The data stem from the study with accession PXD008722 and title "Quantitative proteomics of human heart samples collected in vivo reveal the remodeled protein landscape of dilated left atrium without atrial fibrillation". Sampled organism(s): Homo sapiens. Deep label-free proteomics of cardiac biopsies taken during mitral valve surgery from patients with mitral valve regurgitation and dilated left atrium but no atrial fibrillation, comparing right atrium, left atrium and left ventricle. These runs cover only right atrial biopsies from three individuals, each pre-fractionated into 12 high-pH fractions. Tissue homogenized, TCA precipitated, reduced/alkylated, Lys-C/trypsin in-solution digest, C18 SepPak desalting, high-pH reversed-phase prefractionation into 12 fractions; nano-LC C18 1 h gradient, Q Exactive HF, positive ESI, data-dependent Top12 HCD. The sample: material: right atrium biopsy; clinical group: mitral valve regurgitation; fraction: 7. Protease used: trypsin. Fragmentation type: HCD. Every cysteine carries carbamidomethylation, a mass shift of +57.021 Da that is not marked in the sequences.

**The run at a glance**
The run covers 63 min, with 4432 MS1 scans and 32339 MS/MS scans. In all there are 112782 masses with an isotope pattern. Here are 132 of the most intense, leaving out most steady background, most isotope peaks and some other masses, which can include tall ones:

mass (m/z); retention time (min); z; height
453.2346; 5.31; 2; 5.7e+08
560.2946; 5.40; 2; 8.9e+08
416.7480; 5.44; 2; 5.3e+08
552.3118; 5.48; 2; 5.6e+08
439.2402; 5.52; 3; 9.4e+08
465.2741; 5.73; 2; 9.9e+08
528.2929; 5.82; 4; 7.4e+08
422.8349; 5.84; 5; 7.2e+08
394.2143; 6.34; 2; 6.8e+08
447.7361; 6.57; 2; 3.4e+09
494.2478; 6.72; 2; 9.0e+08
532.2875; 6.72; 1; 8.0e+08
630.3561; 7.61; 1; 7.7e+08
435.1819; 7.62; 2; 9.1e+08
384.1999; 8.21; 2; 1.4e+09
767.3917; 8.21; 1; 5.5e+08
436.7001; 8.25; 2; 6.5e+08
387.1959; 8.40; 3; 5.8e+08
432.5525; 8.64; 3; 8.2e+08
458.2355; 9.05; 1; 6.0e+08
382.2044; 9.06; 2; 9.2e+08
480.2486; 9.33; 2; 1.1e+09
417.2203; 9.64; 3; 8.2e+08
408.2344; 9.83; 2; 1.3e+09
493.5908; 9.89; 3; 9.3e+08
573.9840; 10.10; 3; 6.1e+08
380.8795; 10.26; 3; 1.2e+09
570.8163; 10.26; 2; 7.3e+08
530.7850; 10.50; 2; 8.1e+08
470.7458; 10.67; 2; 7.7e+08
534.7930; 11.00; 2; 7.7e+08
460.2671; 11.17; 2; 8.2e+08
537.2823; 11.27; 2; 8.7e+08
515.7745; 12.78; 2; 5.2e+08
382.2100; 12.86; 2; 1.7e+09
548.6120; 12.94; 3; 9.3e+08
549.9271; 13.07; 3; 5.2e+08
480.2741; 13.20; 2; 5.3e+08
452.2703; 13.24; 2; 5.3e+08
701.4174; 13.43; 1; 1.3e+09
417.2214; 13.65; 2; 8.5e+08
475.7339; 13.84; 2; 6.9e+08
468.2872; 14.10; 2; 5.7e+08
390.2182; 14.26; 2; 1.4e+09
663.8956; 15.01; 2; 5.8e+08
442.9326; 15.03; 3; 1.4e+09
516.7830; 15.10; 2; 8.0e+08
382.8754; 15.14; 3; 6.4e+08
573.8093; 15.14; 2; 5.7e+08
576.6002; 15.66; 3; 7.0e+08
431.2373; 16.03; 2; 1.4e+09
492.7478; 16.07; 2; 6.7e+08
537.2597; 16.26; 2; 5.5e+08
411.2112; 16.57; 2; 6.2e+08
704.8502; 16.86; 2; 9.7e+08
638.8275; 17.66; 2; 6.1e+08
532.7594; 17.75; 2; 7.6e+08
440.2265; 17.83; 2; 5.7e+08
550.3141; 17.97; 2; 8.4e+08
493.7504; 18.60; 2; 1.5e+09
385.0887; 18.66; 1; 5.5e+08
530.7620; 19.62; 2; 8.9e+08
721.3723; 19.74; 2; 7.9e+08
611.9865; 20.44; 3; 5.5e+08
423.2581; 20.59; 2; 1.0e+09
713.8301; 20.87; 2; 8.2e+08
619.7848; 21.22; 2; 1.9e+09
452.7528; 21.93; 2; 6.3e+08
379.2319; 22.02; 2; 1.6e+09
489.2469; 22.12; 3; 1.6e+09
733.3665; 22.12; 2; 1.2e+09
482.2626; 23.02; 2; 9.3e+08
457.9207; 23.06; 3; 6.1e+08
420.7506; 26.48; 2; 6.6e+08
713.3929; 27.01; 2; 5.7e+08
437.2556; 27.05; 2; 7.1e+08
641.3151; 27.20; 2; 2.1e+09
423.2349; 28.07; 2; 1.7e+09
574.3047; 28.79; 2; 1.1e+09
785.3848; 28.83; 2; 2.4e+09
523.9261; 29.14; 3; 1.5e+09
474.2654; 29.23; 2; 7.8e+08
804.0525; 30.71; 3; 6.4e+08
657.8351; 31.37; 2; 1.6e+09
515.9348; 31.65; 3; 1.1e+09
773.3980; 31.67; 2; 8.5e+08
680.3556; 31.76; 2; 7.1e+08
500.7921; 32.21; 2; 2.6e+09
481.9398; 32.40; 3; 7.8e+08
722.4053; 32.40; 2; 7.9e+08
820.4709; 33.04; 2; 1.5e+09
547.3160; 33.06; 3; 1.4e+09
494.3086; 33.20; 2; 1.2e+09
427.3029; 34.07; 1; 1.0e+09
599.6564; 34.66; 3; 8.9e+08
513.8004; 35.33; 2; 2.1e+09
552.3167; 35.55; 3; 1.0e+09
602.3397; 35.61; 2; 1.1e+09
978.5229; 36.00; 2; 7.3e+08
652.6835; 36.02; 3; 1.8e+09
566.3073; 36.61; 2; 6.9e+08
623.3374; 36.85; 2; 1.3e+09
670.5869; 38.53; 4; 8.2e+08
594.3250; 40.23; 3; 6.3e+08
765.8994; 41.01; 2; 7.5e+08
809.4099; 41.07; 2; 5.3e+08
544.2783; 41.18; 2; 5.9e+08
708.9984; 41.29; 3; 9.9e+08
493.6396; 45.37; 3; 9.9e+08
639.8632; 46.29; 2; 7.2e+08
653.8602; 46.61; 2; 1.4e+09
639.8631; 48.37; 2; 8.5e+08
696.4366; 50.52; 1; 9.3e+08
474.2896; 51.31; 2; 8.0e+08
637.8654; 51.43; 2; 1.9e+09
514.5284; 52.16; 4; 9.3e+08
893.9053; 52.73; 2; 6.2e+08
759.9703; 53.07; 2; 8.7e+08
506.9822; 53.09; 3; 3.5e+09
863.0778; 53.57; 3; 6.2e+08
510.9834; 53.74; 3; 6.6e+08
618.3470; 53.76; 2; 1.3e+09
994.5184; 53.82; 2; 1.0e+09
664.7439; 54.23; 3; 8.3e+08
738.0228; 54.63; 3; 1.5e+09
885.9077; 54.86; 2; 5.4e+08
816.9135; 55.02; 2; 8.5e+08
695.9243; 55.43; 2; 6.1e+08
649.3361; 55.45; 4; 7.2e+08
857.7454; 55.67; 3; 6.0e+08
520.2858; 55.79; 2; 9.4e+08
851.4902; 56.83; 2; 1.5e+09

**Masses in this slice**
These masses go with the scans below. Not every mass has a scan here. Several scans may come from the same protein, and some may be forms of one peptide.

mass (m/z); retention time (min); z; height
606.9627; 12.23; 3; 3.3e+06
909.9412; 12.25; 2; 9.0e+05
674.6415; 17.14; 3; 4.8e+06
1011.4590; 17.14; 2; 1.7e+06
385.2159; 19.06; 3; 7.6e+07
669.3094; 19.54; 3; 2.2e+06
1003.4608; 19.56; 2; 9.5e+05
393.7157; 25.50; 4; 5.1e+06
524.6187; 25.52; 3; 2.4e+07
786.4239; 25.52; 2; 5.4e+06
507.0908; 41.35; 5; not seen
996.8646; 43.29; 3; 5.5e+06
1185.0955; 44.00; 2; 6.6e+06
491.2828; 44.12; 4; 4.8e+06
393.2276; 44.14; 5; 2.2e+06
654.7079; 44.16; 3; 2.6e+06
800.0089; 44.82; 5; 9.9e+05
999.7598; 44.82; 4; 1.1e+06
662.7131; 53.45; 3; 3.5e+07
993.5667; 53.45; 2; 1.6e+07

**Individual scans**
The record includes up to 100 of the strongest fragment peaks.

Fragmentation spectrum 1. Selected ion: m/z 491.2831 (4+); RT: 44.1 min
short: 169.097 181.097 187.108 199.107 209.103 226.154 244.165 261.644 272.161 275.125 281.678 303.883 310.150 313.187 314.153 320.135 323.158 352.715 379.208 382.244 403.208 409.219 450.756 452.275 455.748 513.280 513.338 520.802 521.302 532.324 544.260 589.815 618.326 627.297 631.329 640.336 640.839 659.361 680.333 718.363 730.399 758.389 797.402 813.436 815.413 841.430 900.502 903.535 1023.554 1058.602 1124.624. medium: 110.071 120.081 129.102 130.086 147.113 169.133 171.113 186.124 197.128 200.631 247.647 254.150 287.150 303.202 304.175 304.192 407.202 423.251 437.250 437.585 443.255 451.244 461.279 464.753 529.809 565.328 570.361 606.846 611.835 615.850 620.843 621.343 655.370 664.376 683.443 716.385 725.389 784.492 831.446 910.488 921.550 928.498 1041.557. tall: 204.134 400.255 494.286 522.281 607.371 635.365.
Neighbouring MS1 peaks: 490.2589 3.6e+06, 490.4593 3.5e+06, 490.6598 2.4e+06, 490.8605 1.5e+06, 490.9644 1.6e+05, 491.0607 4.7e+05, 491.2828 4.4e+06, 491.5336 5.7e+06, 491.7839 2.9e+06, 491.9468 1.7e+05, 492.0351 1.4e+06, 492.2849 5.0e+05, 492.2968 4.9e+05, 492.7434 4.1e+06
Proposed peptide: FRFALPTAHHTLGLPVGK - almost certain
Protein: NADH-cytochrome b5 reductase 1 (CYB5R1, Q9UHQ9)
Fragment ions: y1 at 147.11, y2 at 204.13, y3 at 303.20, y4 at 400.26, y4++ at 200.63, y5 at 513.34, y6 at 570.36, y7 at 683.44, y8 at 784.49, y9 at 921.55, y9++ at 461.28, y10 at 1058.60, y10++ at 529.81, y11++ at 565.33, y12++ at 615.85, y13++ at 664.38, y13+++ at 443.26, b2 at 304.18, b3 at 451.24, b4 at 522.28, b4++ at 261.64, b5 at 635.37, b9 at 1041.56, b10++ at 589.82, b11++ at 640.34, b13++ at 725.39, y1-H2O at 129.10, y1-NH3 at 130.09, y2-H2O at 186.12, y2-NH3 at 187.11, y4-H2O at 382.24, y9-H2O at 903.54, y9-H2O++ at 452.28, y10-H2O++ at 520.80, y12-H2O++ at 606.85, y13-H2O++ at 655.37, b2-NH3 at 287.15, b9-H2O at 1023.55, b11-H2O++ at 631.33, b13-H2O++ at 716.39, a3 at 423.25, a4 at 494.29, a5 at 607.37, int. PV-CO at 169.13, int. LG at 171.11, int. PT-H2O at 181.10, int. PV at 197.13, int. PT at 199.11, int. AH at 209.10, int. PVG at 254.15, int. TLG at 272.16, int. HH at 275.13, int. TAH at 310.15, int. PTAH at 407.20, int. HTLG at 409.22, int. PTAHH at 544.26, immonium H at 110.07, immonium F at 120.08, y10-H2O++ iso1 at 521.30, b11++ iso1 at 640.84

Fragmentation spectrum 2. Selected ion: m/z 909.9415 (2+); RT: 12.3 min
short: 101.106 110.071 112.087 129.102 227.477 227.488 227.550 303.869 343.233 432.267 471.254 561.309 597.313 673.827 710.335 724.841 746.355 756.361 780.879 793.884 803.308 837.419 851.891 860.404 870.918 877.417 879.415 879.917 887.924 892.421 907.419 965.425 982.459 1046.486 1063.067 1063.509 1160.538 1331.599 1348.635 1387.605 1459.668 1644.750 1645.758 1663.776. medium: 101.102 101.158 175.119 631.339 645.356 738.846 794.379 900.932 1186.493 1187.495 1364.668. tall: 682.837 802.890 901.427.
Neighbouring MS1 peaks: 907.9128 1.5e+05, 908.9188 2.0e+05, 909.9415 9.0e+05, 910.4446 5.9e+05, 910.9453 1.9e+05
Proposed peptide: VDKGAGNNPEFEETRR - almost certain
Protein: LIM domain-containing protein 1 (LIMD1, Q9UGP4)
Fragment ions: y1 at 175.12, y3 at 432.27, y4 at 561.31, y6 at 837.42, y8 at 1063.51, y11 at 1348.64, y12++ at 710.34, y13++ at 738.85, y14++ at 802.89, y15++ at 860.40, b5 at 471.25, b8 at 756.36, b10 at 982.46, b13 at 1387.61, b15 at 1644.75, y8-NH3 at 1046.49, y9-NH3 at 1160.54, y11-NH3 at 1331.60, y13-NH3 at 1459.67, y14-H2O++ at 793.88, y14-NH3++ at 794.38, y15-NH3++ at 851.89, b10-NH3 at 965.43, precursor-H2O++ at 900.93, precursor-NH3++ at 901.43, immonium K at 101.11, immonium R-NH3 at 112.09, b15 iso1 at 1645.76

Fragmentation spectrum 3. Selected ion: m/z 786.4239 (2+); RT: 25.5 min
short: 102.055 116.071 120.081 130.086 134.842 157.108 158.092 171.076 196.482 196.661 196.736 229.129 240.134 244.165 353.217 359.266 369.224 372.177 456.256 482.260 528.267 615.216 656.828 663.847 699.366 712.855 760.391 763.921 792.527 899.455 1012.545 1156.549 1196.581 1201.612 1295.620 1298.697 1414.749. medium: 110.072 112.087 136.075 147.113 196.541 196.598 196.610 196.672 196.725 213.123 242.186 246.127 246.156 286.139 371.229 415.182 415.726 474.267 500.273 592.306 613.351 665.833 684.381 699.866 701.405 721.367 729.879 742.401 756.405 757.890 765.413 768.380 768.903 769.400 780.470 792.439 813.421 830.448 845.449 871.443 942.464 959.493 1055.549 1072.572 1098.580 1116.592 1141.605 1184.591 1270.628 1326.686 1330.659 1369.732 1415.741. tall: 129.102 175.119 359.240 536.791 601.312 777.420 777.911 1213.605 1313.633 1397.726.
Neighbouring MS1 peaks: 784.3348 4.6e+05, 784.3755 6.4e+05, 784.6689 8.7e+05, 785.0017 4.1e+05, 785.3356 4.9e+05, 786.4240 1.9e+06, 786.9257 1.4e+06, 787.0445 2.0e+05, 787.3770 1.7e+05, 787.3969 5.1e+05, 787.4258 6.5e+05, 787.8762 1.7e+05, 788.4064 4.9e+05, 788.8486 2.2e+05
Proposed peptide: LKEELEEARDIAR - almost certain
Protein: Eukaryotic translation initiation factor 4 gamma 1 (EIF4G1, Q04637)
Fragment ions: y1 at 175.12, y2 at 246.16, y3 at 359.24, y4 at 474.27, y6 at 701.41, y7 at 830.45, y7++ at 415.73, y8 at 959.49, y9 at 1072.57, y9++ at 536.79, y10 at 1201.61, y10++ at 601.31, y11 at 1330.66, y11++ at 665.83, y12++ at 729.88, b2 at 242.19, b3 at 371.23, b4 at 500.27, b5 at 613.35, b6 at 742.40, b7 at 871.44, b9 at 1098.58, b10 at 1213.61, b11 at 1326.69, b11++ at 663.85, b12 at 1397.73, b12++ at 699.37, y1-H2O at 157.11, y1-NH3 at 158.09, y2-NH3 at 229.13, y4-H2O at 456.26, y6-NH3 at 684.38, y7-NH3 at 813.42, y9-NH3 at 1055.55, y10-NH3 at 1184.59, y10-H2O++ at 592.31, y11-NH3 at 1313.63, y11-H2O++ at 656.83, y12-NH3++ at 721.37, b3-H2O at 353.22, b4-H2O at 482.26, b10-NH3 at 1196.58, a11 at 1298.70, a12 at 1369.73, precursor-H2O++ at 777.42, precursor-NH3++ at 777.91, int. EEL at 372.18, immonium E at 102.06, immonium R-NH3 at 112.09, b12++ iso1 at 699.87

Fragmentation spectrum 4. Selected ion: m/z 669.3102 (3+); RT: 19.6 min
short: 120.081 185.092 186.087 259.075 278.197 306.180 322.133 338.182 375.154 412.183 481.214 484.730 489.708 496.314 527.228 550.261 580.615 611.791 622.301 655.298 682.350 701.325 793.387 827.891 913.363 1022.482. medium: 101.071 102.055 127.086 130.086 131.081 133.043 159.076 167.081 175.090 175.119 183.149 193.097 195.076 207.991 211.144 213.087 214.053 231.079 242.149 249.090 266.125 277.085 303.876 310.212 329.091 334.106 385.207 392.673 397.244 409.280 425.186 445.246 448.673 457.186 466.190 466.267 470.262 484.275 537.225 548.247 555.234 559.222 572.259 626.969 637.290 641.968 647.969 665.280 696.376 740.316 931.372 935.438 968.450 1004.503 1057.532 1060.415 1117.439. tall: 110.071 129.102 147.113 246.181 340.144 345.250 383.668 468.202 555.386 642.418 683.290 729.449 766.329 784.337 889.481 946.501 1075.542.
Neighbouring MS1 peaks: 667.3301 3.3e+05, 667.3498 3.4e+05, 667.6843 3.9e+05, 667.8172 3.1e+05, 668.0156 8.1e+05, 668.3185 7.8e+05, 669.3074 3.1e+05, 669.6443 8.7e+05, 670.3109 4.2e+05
Proposed peptide: AMHQSQTM(+15.99)EGCSSPIVVK - almost certain
Protein: CUGBP Elav-like family member 2 (CELF2, O95319)
Fragment ions: y1 at 147.11, y2 at 246.18, y3 at 345.25, y5 at 555.39, y5++ at 278.20, y6 at 642.42, y7 at 729.45, y8 at 889.48, y8++ at 445.25, y9 at 946.50, y10 at 1075.54, y11++ at 611.79, b3 at 340.14, b4 at 468.20, b5 at 555.23, b6 at 683.29, b7 at 784.34, b7++ at 392.67, b8 at 931.37, b8++ at 466.19, b9 at 1060.42, b10 at 1117.44, b10++ at 559.22, y1-H2O at 129.10, y1-NH3 at 130.09, y10-H2O at 1057.53, b3-H2O at 322.13, b5-H2O at 537.23, b6-H2O at 665.28, b7-H2O at 766.33, b7-H2O++ at 383.67, b8-H2O at 913.36, b8-H2O++ at 457.19, a2 at 175.09, a6 at 655.30, int. SP-H2O at 167.08, int. PI-CO at 183.15, int. SP at 185.09, int. PI at 211.14, int. TM(+15.99)-H2O at 231.08, int. TM(+15.99) at 249.09, int. M(+15.99)E-H2O at 259.08, int. HQ at 266.13, int. M(+15.99)E at 277.09, int. PIV at 310.21, int. M(+15.99)EG at 334.11, int. SSPI at 385.21, int. SPIV at 397.24, int. PIVV at 409.28, int. HQSQ at 481.21, immonium Q at 101.07, immonium E at 102.06, immonium H at 110.07, immonium C(cam) at 133.04

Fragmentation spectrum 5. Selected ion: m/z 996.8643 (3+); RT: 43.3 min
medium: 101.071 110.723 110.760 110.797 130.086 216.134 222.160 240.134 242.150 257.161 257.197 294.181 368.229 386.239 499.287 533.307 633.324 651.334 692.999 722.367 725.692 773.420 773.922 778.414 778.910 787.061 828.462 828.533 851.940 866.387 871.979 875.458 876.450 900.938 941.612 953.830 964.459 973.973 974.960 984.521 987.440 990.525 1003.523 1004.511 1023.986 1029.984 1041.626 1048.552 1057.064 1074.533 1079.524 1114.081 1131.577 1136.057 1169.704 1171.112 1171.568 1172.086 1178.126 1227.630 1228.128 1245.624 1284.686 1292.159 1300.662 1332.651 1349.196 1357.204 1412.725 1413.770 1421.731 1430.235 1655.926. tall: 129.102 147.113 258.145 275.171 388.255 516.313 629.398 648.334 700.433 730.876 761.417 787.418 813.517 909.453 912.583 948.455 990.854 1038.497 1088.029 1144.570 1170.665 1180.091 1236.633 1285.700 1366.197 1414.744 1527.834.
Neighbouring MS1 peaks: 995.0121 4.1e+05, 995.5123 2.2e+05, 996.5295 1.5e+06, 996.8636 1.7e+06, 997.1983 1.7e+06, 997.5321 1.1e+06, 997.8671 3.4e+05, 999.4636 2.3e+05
Proposed peptide: none found

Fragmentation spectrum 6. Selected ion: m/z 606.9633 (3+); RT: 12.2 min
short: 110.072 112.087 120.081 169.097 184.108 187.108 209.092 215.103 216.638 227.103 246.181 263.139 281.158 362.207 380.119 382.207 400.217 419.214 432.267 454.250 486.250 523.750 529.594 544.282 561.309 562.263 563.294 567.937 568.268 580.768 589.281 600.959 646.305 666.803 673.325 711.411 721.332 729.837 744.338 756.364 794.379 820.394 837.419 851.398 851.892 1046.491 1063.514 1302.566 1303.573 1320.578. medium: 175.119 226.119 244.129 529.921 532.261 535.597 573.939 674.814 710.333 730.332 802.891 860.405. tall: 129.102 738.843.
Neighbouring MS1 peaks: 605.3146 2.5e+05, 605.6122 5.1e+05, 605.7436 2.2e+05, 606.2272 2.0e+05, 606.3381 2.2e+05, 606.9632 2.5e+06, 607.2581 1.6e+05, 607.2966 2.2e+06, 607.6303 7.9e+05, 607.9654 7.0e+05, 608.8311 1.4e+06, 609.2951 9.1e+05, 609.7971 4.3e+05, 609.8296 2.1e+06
Same neutral mass as scan 2, at another charge and at about the same time. Recurring here: that scan's y3, y4, y6, y8, y12++, y13++, y14++ and y15++.
Proposed peptide: VDKGAGNNPEFEETRR - almost certain
Protein: LIM domain-containing protein 1 (LIMD1, Q9UGP4)
Fragment ions: y1 at 175.12, y3 at 432.27, y3++ at 216.64, y4 at 561.31, y4++ at 281.16, y6 at 837.42, y6++ at 419.21, y8 at 1063.51, y8++ at 532.26, y9++ at 589.28, y10++ at 646.31, y11++ at 674.81, y12++ at 710.33, y13++ at 738.84, y14++ at 802.89, y14+++ at 535.60, y15++ at 860.41, y15+++ at 573.94, b2 at 215.10, b4 at 400.22, b8 at 756.36, y4-NH3 at 544.28, y5-NH3 at 673.33, y6-NH3 at 820.39, y8-NH3 at 1046.49, y8-NH3++ at 523.75, y9-NH3++ at 580.77, y13-H2O++ at 729.84, y13-NH3++ at 730.33, y14-NH3++ at 794.38, y15-H2O++ at 851.40, y15-NH3++ at 851.89, b4-H2O at 382.21, a2 at 187.11, precursor-H2O+++ at 600.96, int. PE-H2O at 209.09, int. PE at 227.10, int. DK at 244.13, immonium R-NH3 at 112.09, immonium F at 120.08

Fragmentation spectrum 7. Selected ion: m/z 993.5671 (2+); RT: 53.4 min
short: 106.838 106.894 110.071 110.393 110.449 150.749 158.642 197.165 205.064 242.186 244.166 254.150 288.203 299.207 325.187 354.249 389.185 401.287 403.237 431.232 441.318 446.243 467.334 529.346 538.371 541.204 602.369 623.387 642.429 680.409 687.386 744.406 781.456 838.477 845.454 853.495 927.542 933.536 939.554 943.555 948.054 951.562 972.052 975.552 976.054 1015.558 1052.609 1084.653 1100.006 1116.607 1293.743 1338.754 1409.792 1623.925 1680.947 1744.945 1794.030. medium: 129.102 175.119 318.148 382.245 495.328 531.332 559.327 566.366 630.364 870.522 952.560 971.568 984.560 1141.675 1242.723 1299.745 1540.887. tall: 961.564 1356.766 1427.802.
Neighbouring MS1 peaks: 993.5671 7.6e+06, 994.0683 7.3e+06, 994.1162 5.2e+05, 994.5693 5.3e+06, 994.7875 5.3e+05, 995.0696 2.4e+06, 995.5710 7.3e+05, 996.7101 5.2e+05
Proposed peptide: KLGM(+15.99)IAGGTGITPMLQLIR - almost certain
Protein: NADH-cytochrome b5 reductase 1 (CYB5R1, Q9UHQ9)
Fragment ions: y1 at 175.12, y2 at 288.20, y3 at 401.29, y4 at 529.35, y5 at 642.43, y7 at 870.52, y8 at 971.57, y9 at 1084.65, y10 at 1141.68, y11 at 1242.72, y12 at 1299.75, y13 at 1356.77, y14 at 1427.80, y15 at 1540.89, y17 at 1744.95, b2 at 242.19, b3 at 299.21, b4 at 446.24, b5 at 559.33, b6 at 630.36, b7 at 687.39, b8 at 744.41, b9 at 845.45, b11 at 1015.56, b12 at 1116.61, y7-NH3 at 853.50, y13-H2O at 1338.75, y14-H2O at 1409.79, y16-CH4SO at 1623.93, y17-CH4SO at 1680.95, y18-CH4SO at 1794.03, b4-CH4SO at 382.25, b5-CH4SO at 495.33, b6-CH4SO at 566.37, b7-CH4SO at 623.39, b8-CH4SO at 680.41, b9-CH4SO at 781.46, b10-CH4SO at 838.48, b11-CH4SO at 951.56, b12-CH4SO at 1052.61, a5 at 531.33, a6 at 602.37, precursor-CH4SO++ at 961.56, precursor-H2O++ at 984.56, int. GM(+15.99) at 205.06, int. LGM(+15.99) at 318.15, int. GM(+15.99)IA at 389.19, int. LGM(+15.99)I at 431.23

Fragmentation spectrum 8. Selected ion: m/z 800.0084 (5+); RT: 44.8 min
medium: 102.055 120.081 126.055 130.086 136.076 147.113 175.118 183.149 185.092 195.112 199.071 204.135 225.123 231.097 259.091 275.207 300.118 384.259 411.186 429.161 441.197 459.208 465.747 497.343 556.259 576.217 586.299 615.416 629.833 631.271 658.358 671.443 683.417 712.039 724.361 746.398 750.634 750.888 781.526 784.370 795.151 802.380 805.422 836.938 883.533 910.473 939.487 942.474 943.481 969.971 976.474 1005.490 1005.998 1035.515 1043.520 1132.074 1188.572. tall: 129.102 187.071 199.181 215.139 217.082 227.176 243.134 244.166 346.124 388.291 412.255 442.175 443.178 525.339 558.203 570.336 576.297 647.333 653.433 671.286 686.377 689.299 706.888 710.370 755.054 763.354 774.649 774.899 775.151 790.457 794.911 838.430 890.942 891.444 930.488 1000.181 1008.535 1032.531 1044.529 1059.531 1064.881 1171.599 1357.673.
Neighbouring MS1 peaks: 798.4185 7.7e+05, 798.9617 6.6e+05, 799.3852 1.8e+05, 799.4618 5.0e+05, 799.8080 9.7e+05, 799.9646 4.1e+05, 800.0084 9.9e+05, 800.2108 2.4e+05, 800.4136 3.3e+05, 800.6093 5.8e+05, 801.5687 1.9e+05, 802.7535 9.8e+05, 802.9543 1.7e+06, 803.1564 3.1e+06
Proposed peptide: ETSEELLPPPVQTQIKGHASAPYFGKEEPSVAPSSTGK as its M+2 isotope - highly likely
Protein: NADH dehydrogenase [ubiquinone] 1 alpha subcomplex assembly factor 2 (NDUFAF2, Q8N183)
Fragment ions: y1 at 147.11, y2 at 204.14, y6 at 576.30, y7 at 647.33, y8 at 746.40, y10 at 930.49, y10++ at 465.75, y11 at 1059.53, y12 at 1188.57, y17++ at 890.94, y19++ at 969.97, y20++ at 1005.49, y29+++ at 1000.18, y30+++ at 1032.53, y31+++ at 1064.88, b2 at 231.10, b5 at 576.22, b6 at 689.30, b7 at 802.38, y1-H2O at 129.10, y1-NH3 at 130.09, b3-H2O at 300.12, b4-H2O at 429.16, b5-H2O at 558.20, b6-H2O at 671.29, b7-H2O at 784.37, a1 at 102.06, int. SEE at 346.12, int. EEPS at 443.18, int. SEEL at 459.21, immonium F at 120.08, immonium Y at 136.08, y17++ iso1 at 891.44, y20++ iso1 at 1006.00

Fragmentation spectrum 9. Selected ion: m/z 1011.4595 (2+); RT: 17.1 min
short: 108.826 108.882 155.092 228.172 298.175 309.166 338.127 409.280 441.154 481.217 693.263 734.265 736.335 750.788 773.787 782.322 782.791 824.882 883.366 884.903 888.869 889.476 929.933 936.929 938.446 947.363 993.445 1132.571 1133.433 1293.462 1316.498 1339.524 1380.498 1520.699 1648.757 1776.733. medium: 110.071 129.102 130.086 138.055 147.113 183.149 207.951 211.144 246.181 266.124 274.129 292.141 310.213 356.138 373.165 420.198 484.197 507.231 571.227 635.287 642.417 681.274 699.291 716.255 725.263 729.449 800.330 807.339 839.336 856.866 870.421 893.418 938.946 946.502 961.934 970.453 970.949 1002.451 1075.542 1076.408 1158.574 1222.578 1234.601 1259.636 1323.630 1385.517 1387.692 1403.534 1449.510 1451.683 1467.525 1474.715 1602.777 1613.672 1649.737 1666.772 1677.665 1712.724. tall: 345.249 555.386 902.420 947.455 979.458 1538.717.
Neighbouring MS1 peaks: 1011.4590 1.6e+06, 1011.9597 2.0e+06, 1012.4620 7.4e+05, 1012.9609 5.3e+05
Compared with scan 4, the neutral mass is about 16.00 Da heavier. The peaks in common include scan 4's y2, y3, y5, y6, y7, y8, y9 and y10. Moved by the same mass: that scan's b3 to 356.14, b4 to 484.20, b5 to 571.23, b6 to 699.29, b7 to 800.33.
Proposed peptide: AM(+15.99)HQSQTM(+15.99)EGCSSPIVVK - almost certain
Protein: CUGBP Elav-like family member 2 (CELF2, O95319)
Fragment ions: y1 at 147.11, y2 at 246.18, y3 at 345.25, y5 at 555.39, y6 at 642.42, y7 at 729.45, y8 at 889.48, y9 at 946.50, y10 at 1075.54, y11 at 1222.58, y12 at 1323.63, y13 at 1451.68, y14 at 1538.72, y15 at 1666.77, y16++ at 902.42, b3 at 356.14, b4 at 484.20, b5 at 571.23, b6 at 699.29, b7 at 800.33, b8 at 947.36, b9 at 1076.41, b10 at 1133.43, b11 at 1293.46, b12 at 1380.50, b13 at 1467.53, b13++ at 734.27, b14++ at 782.79, b15 at 1677.67, b15++ at 839.34, b16 at 1776.73, b16++ at 888.87, y1-H2O at 129.10, y1-NH3 at 130.09, y2-H2O at 228.17, y11-CH4SO at 1158.57, y13-CH4SO at 1387.69, y14-CH4SO at 1474.72, y14-H2O at 1520.70, y15-CH4SO at 1602.78, y15-H2O at 1648.76, y15-NH3 at 1649.74, y15-H2O++ at 824.88, y16-CH4SO++ at 870.42, y16-H2O++ at 893.42, b3-CH4SO at 292.14, b3-H2O at 338.13, b4-CH4SO at 420.20, b5-CH4SO at 507.23, b6-CH4SO at 635.29, b6-H2O at 681.27, b7-CH4SO at 736.34, b7-H2O at 782.32, b8-CH4SO at 883.37, b12-CH4SO at 1316.50, b13-CH4SO at 1403.53, b13-H2O at 1449.51, b13-H2O++ at 725.26, b14-H2O++ at 773.79, b15-CH4SO at 1613.67, b16-CH4SO at 1712.72, precursor-CH4SO++ at 979.46, precursor-H2O++ at 1002.45, int. PI-CO at 183.15, int. PI at 211.14, int. HQ at 266.12, int. SPI at 298.18, int. PIV at 310.21, int. PIVV at 409.28, int. HQSQ at 481.22, immonium H at 110.07

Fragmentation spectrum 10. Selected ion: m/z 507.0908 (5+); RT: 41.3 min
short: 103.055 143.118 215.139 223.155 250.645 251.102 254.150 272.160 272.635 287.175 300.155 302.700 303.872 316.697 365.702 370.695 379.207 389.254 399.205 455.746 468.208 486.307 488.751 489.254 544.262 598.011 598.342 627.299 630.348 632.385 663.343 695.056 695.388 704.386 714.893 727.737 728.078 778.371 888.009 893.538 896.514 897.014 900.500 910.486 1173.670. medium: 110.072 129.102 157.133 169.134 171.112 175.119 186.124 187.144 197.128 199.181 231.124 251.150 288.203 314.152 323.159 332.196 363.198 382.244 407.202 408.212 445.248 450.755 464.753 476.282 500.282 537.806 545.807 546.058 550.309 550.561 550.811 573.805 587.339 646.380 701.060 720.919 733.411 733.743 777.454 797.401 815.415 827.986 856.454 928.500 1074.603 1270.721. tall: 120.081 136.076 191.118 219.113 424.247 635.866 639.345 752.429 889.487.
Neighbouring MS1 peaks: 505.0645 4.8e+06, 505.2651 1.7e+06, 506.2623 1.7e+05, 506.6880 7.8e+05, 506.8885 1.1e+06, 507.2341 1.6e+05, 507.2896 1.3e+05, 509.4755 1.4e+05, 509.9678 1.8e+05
Proposed peptide: FALPTAHHTLGLPVGKHIYLSTR as its M+2 isotope - almost certain
Protein: NADH-cytochrome b5 reductase 1 (CYB5R1, Q9UHQ9)
Fragment ions: y1 at 175.12, y3 at 363.20, y4 at 476.28, y5 at 639.35, y6 at 752.43, y7 at 889.49, y7++ at 445.25, y9 at 1074.60, y9++ at 537.81, y10 at 1173.67, y10++ at 587.34, y11 at 1270.72, y11++ at 635.87, y11+++ at 424.25, y13++ at 720.92, y14++ at 777.45, y15++ at 827.99, y16++ at 896.51, y16+++ at 598.01, y19+++ at 701.06, y20+++ at 733.41, b2 at 219.11, b3 at 332.20, b9++ at 488.75, b11++ at 573.81, b12++ at 630.35, y16-NH3++ at 888.01, a2 at 191.12, int. LG-CO at 143.12, int. PV-CO at 169.13, int. LG at 171.11, int. GK at 186.12, int. TL-CO at 187.14, int. PV at 197.13, int. TL at 215.14, int. HI-CO at 223.16, int. HI at 251.15, int. PVG at 254.15, int. TLG at 272.16, int. PVGK at 382.24, int. PTAH at 407.20, int. HHTL at 489.25, int. PTAHH at 544.26, int. PVGKHI at 632.39, immonium H at 110.07, immonium F at 120.08, immonium Y at 136.08, y16+++ iso1 at 598.34, y20+++ iso1 at 733.74, y16++ iso1 at 897.01

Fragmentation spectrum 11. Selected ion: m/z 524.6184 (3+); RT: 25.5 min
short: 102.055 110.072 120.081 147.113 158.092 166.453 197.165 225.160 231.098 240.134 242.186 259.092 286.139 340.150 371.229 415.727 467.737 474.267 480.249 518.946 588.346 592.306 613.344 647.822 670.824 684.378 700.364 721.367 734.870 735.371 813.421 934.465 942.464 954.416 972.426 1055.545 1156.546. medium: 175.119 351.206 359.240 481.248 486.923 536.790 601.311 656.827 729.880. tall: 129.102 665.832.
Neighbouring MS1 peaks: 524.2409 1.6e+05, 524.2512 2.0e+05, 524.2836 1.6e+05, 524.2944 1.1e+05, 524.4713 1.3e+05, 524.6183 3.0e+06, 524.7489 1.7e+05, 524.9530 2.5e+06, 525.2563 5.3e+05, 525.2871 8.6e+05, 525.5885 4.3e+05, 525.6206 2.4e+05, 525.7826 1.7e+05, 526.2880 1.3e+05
The same neutral mass as scan 3, at another charge and at about the same time. Shared peaks include scan 3's y1, y3, y4, y7++, y9++, y10++, y11++ and y12++.
Proposed peptide: LKEELEEARDIAR - almost certain
Protein: Eukaryotic translation initiation factor 4 gamma 1 (EIF4G1, Q04637)
Fragment ions: y1 at 175.12, y3 at 359.24, y4 at 474.27, y6++ at 351.21, y7++ at 415.73, y8++ at 480.25, y9++ at 536.79, y10++ at 601.31, y11++ at 665.83, y12++ at 729.88, y12+++ at 486.92, b2 at 242.19, b3 at 371.23, y1-NH3 at 158.09, y6-NH3 at 684.38, y7-NH3 at 813.42, y9-NH3 at 1055.55, y10-H2O++ at 592.31, y11-H2O++ at 656.83, y12-NH3++ at 721.37, b2-NH3 at 225.16, precursor-NH3+++ at 518.95, int. EE-CO at 231.10, int. EE at 259.09, immonium E at 102.06

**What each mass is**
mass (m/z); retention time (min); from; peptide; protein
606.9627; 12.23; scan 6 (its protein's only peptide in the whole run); VDKGAGNNPEFEETRR; LIMD1 (rests on one peptide)
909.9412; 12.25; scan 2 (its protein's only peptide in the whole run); VDKGAGNNPEFEETRR; LIMD1 (rests on one peptide)
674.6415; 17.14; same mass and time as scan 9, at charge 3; AM(+15.99)HQSQTM(+15.99)EGCSSPIVVK; CELF2
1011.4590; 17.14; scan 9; AM(+15.99)HQSQTM(+15.99)EGCSSPIVVK; CELF2
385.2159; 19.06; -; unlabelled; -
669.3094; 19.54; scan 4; AMHQSQTM(+15.99)EGCSSPIVVK; CELF2
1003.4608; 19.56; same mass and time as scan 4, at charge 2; AMHQSQTM(+15.99)EGCSSPIVVK; CELF2
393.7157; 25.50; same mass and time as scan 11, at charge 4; LKEELEEARDIAR; EIF4G1
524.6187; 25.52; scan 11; LKEELEEARDIAR; EIF4G1
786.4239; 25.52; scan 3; LKEELEEARDIAR; EIF4G1
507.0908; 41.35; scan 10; FALPTAHHTLGLPVGKHIYLSTR as its M+2 isotope; CYB5R1
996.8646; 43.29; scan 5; unlabelled; -
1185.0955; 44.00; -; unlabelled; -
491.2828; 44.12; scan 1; FRFALPTAHHTLGLPVGK; CYB5R1
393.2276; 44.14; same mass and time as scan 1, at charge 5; FRFALPTAHHTLGLPVGK; CYB5R1
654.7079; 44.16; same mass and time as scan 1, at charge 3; FRFALPTAHHTLGLPVGK; CYB5R1
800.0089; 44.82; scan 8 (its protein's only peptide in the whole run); ETSEELLPPPVQTQIKGHASAPYFGKEEPSVAPSSTGK as its M+2 isotope; NDUFAF2 (rests on one peptide)
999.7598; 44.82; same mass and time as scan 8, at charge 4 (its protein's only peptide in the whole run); ETSEELLPPPVQTQIKGHASAPYFGKEEPSVAPSSTGK as its M+2 isotope; NDUFAF2 (rests on one peptide)
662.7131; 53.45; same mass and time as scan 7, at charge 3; KLGM(+15.99)IAGGTGITPMLQLIR; CYB5R1
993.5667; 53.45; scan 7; KLGM(+15.99)IAGGTGITPMLQLIR; CYB5R1

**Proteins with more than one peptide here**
- Scans 1, 7 and 10: 3 peptides of NADH-cytochrome b5 reductase 1 (CYB5R1, Q9UHQ9). These scans cover residues 64-88 and 178-196 of its 305 residues.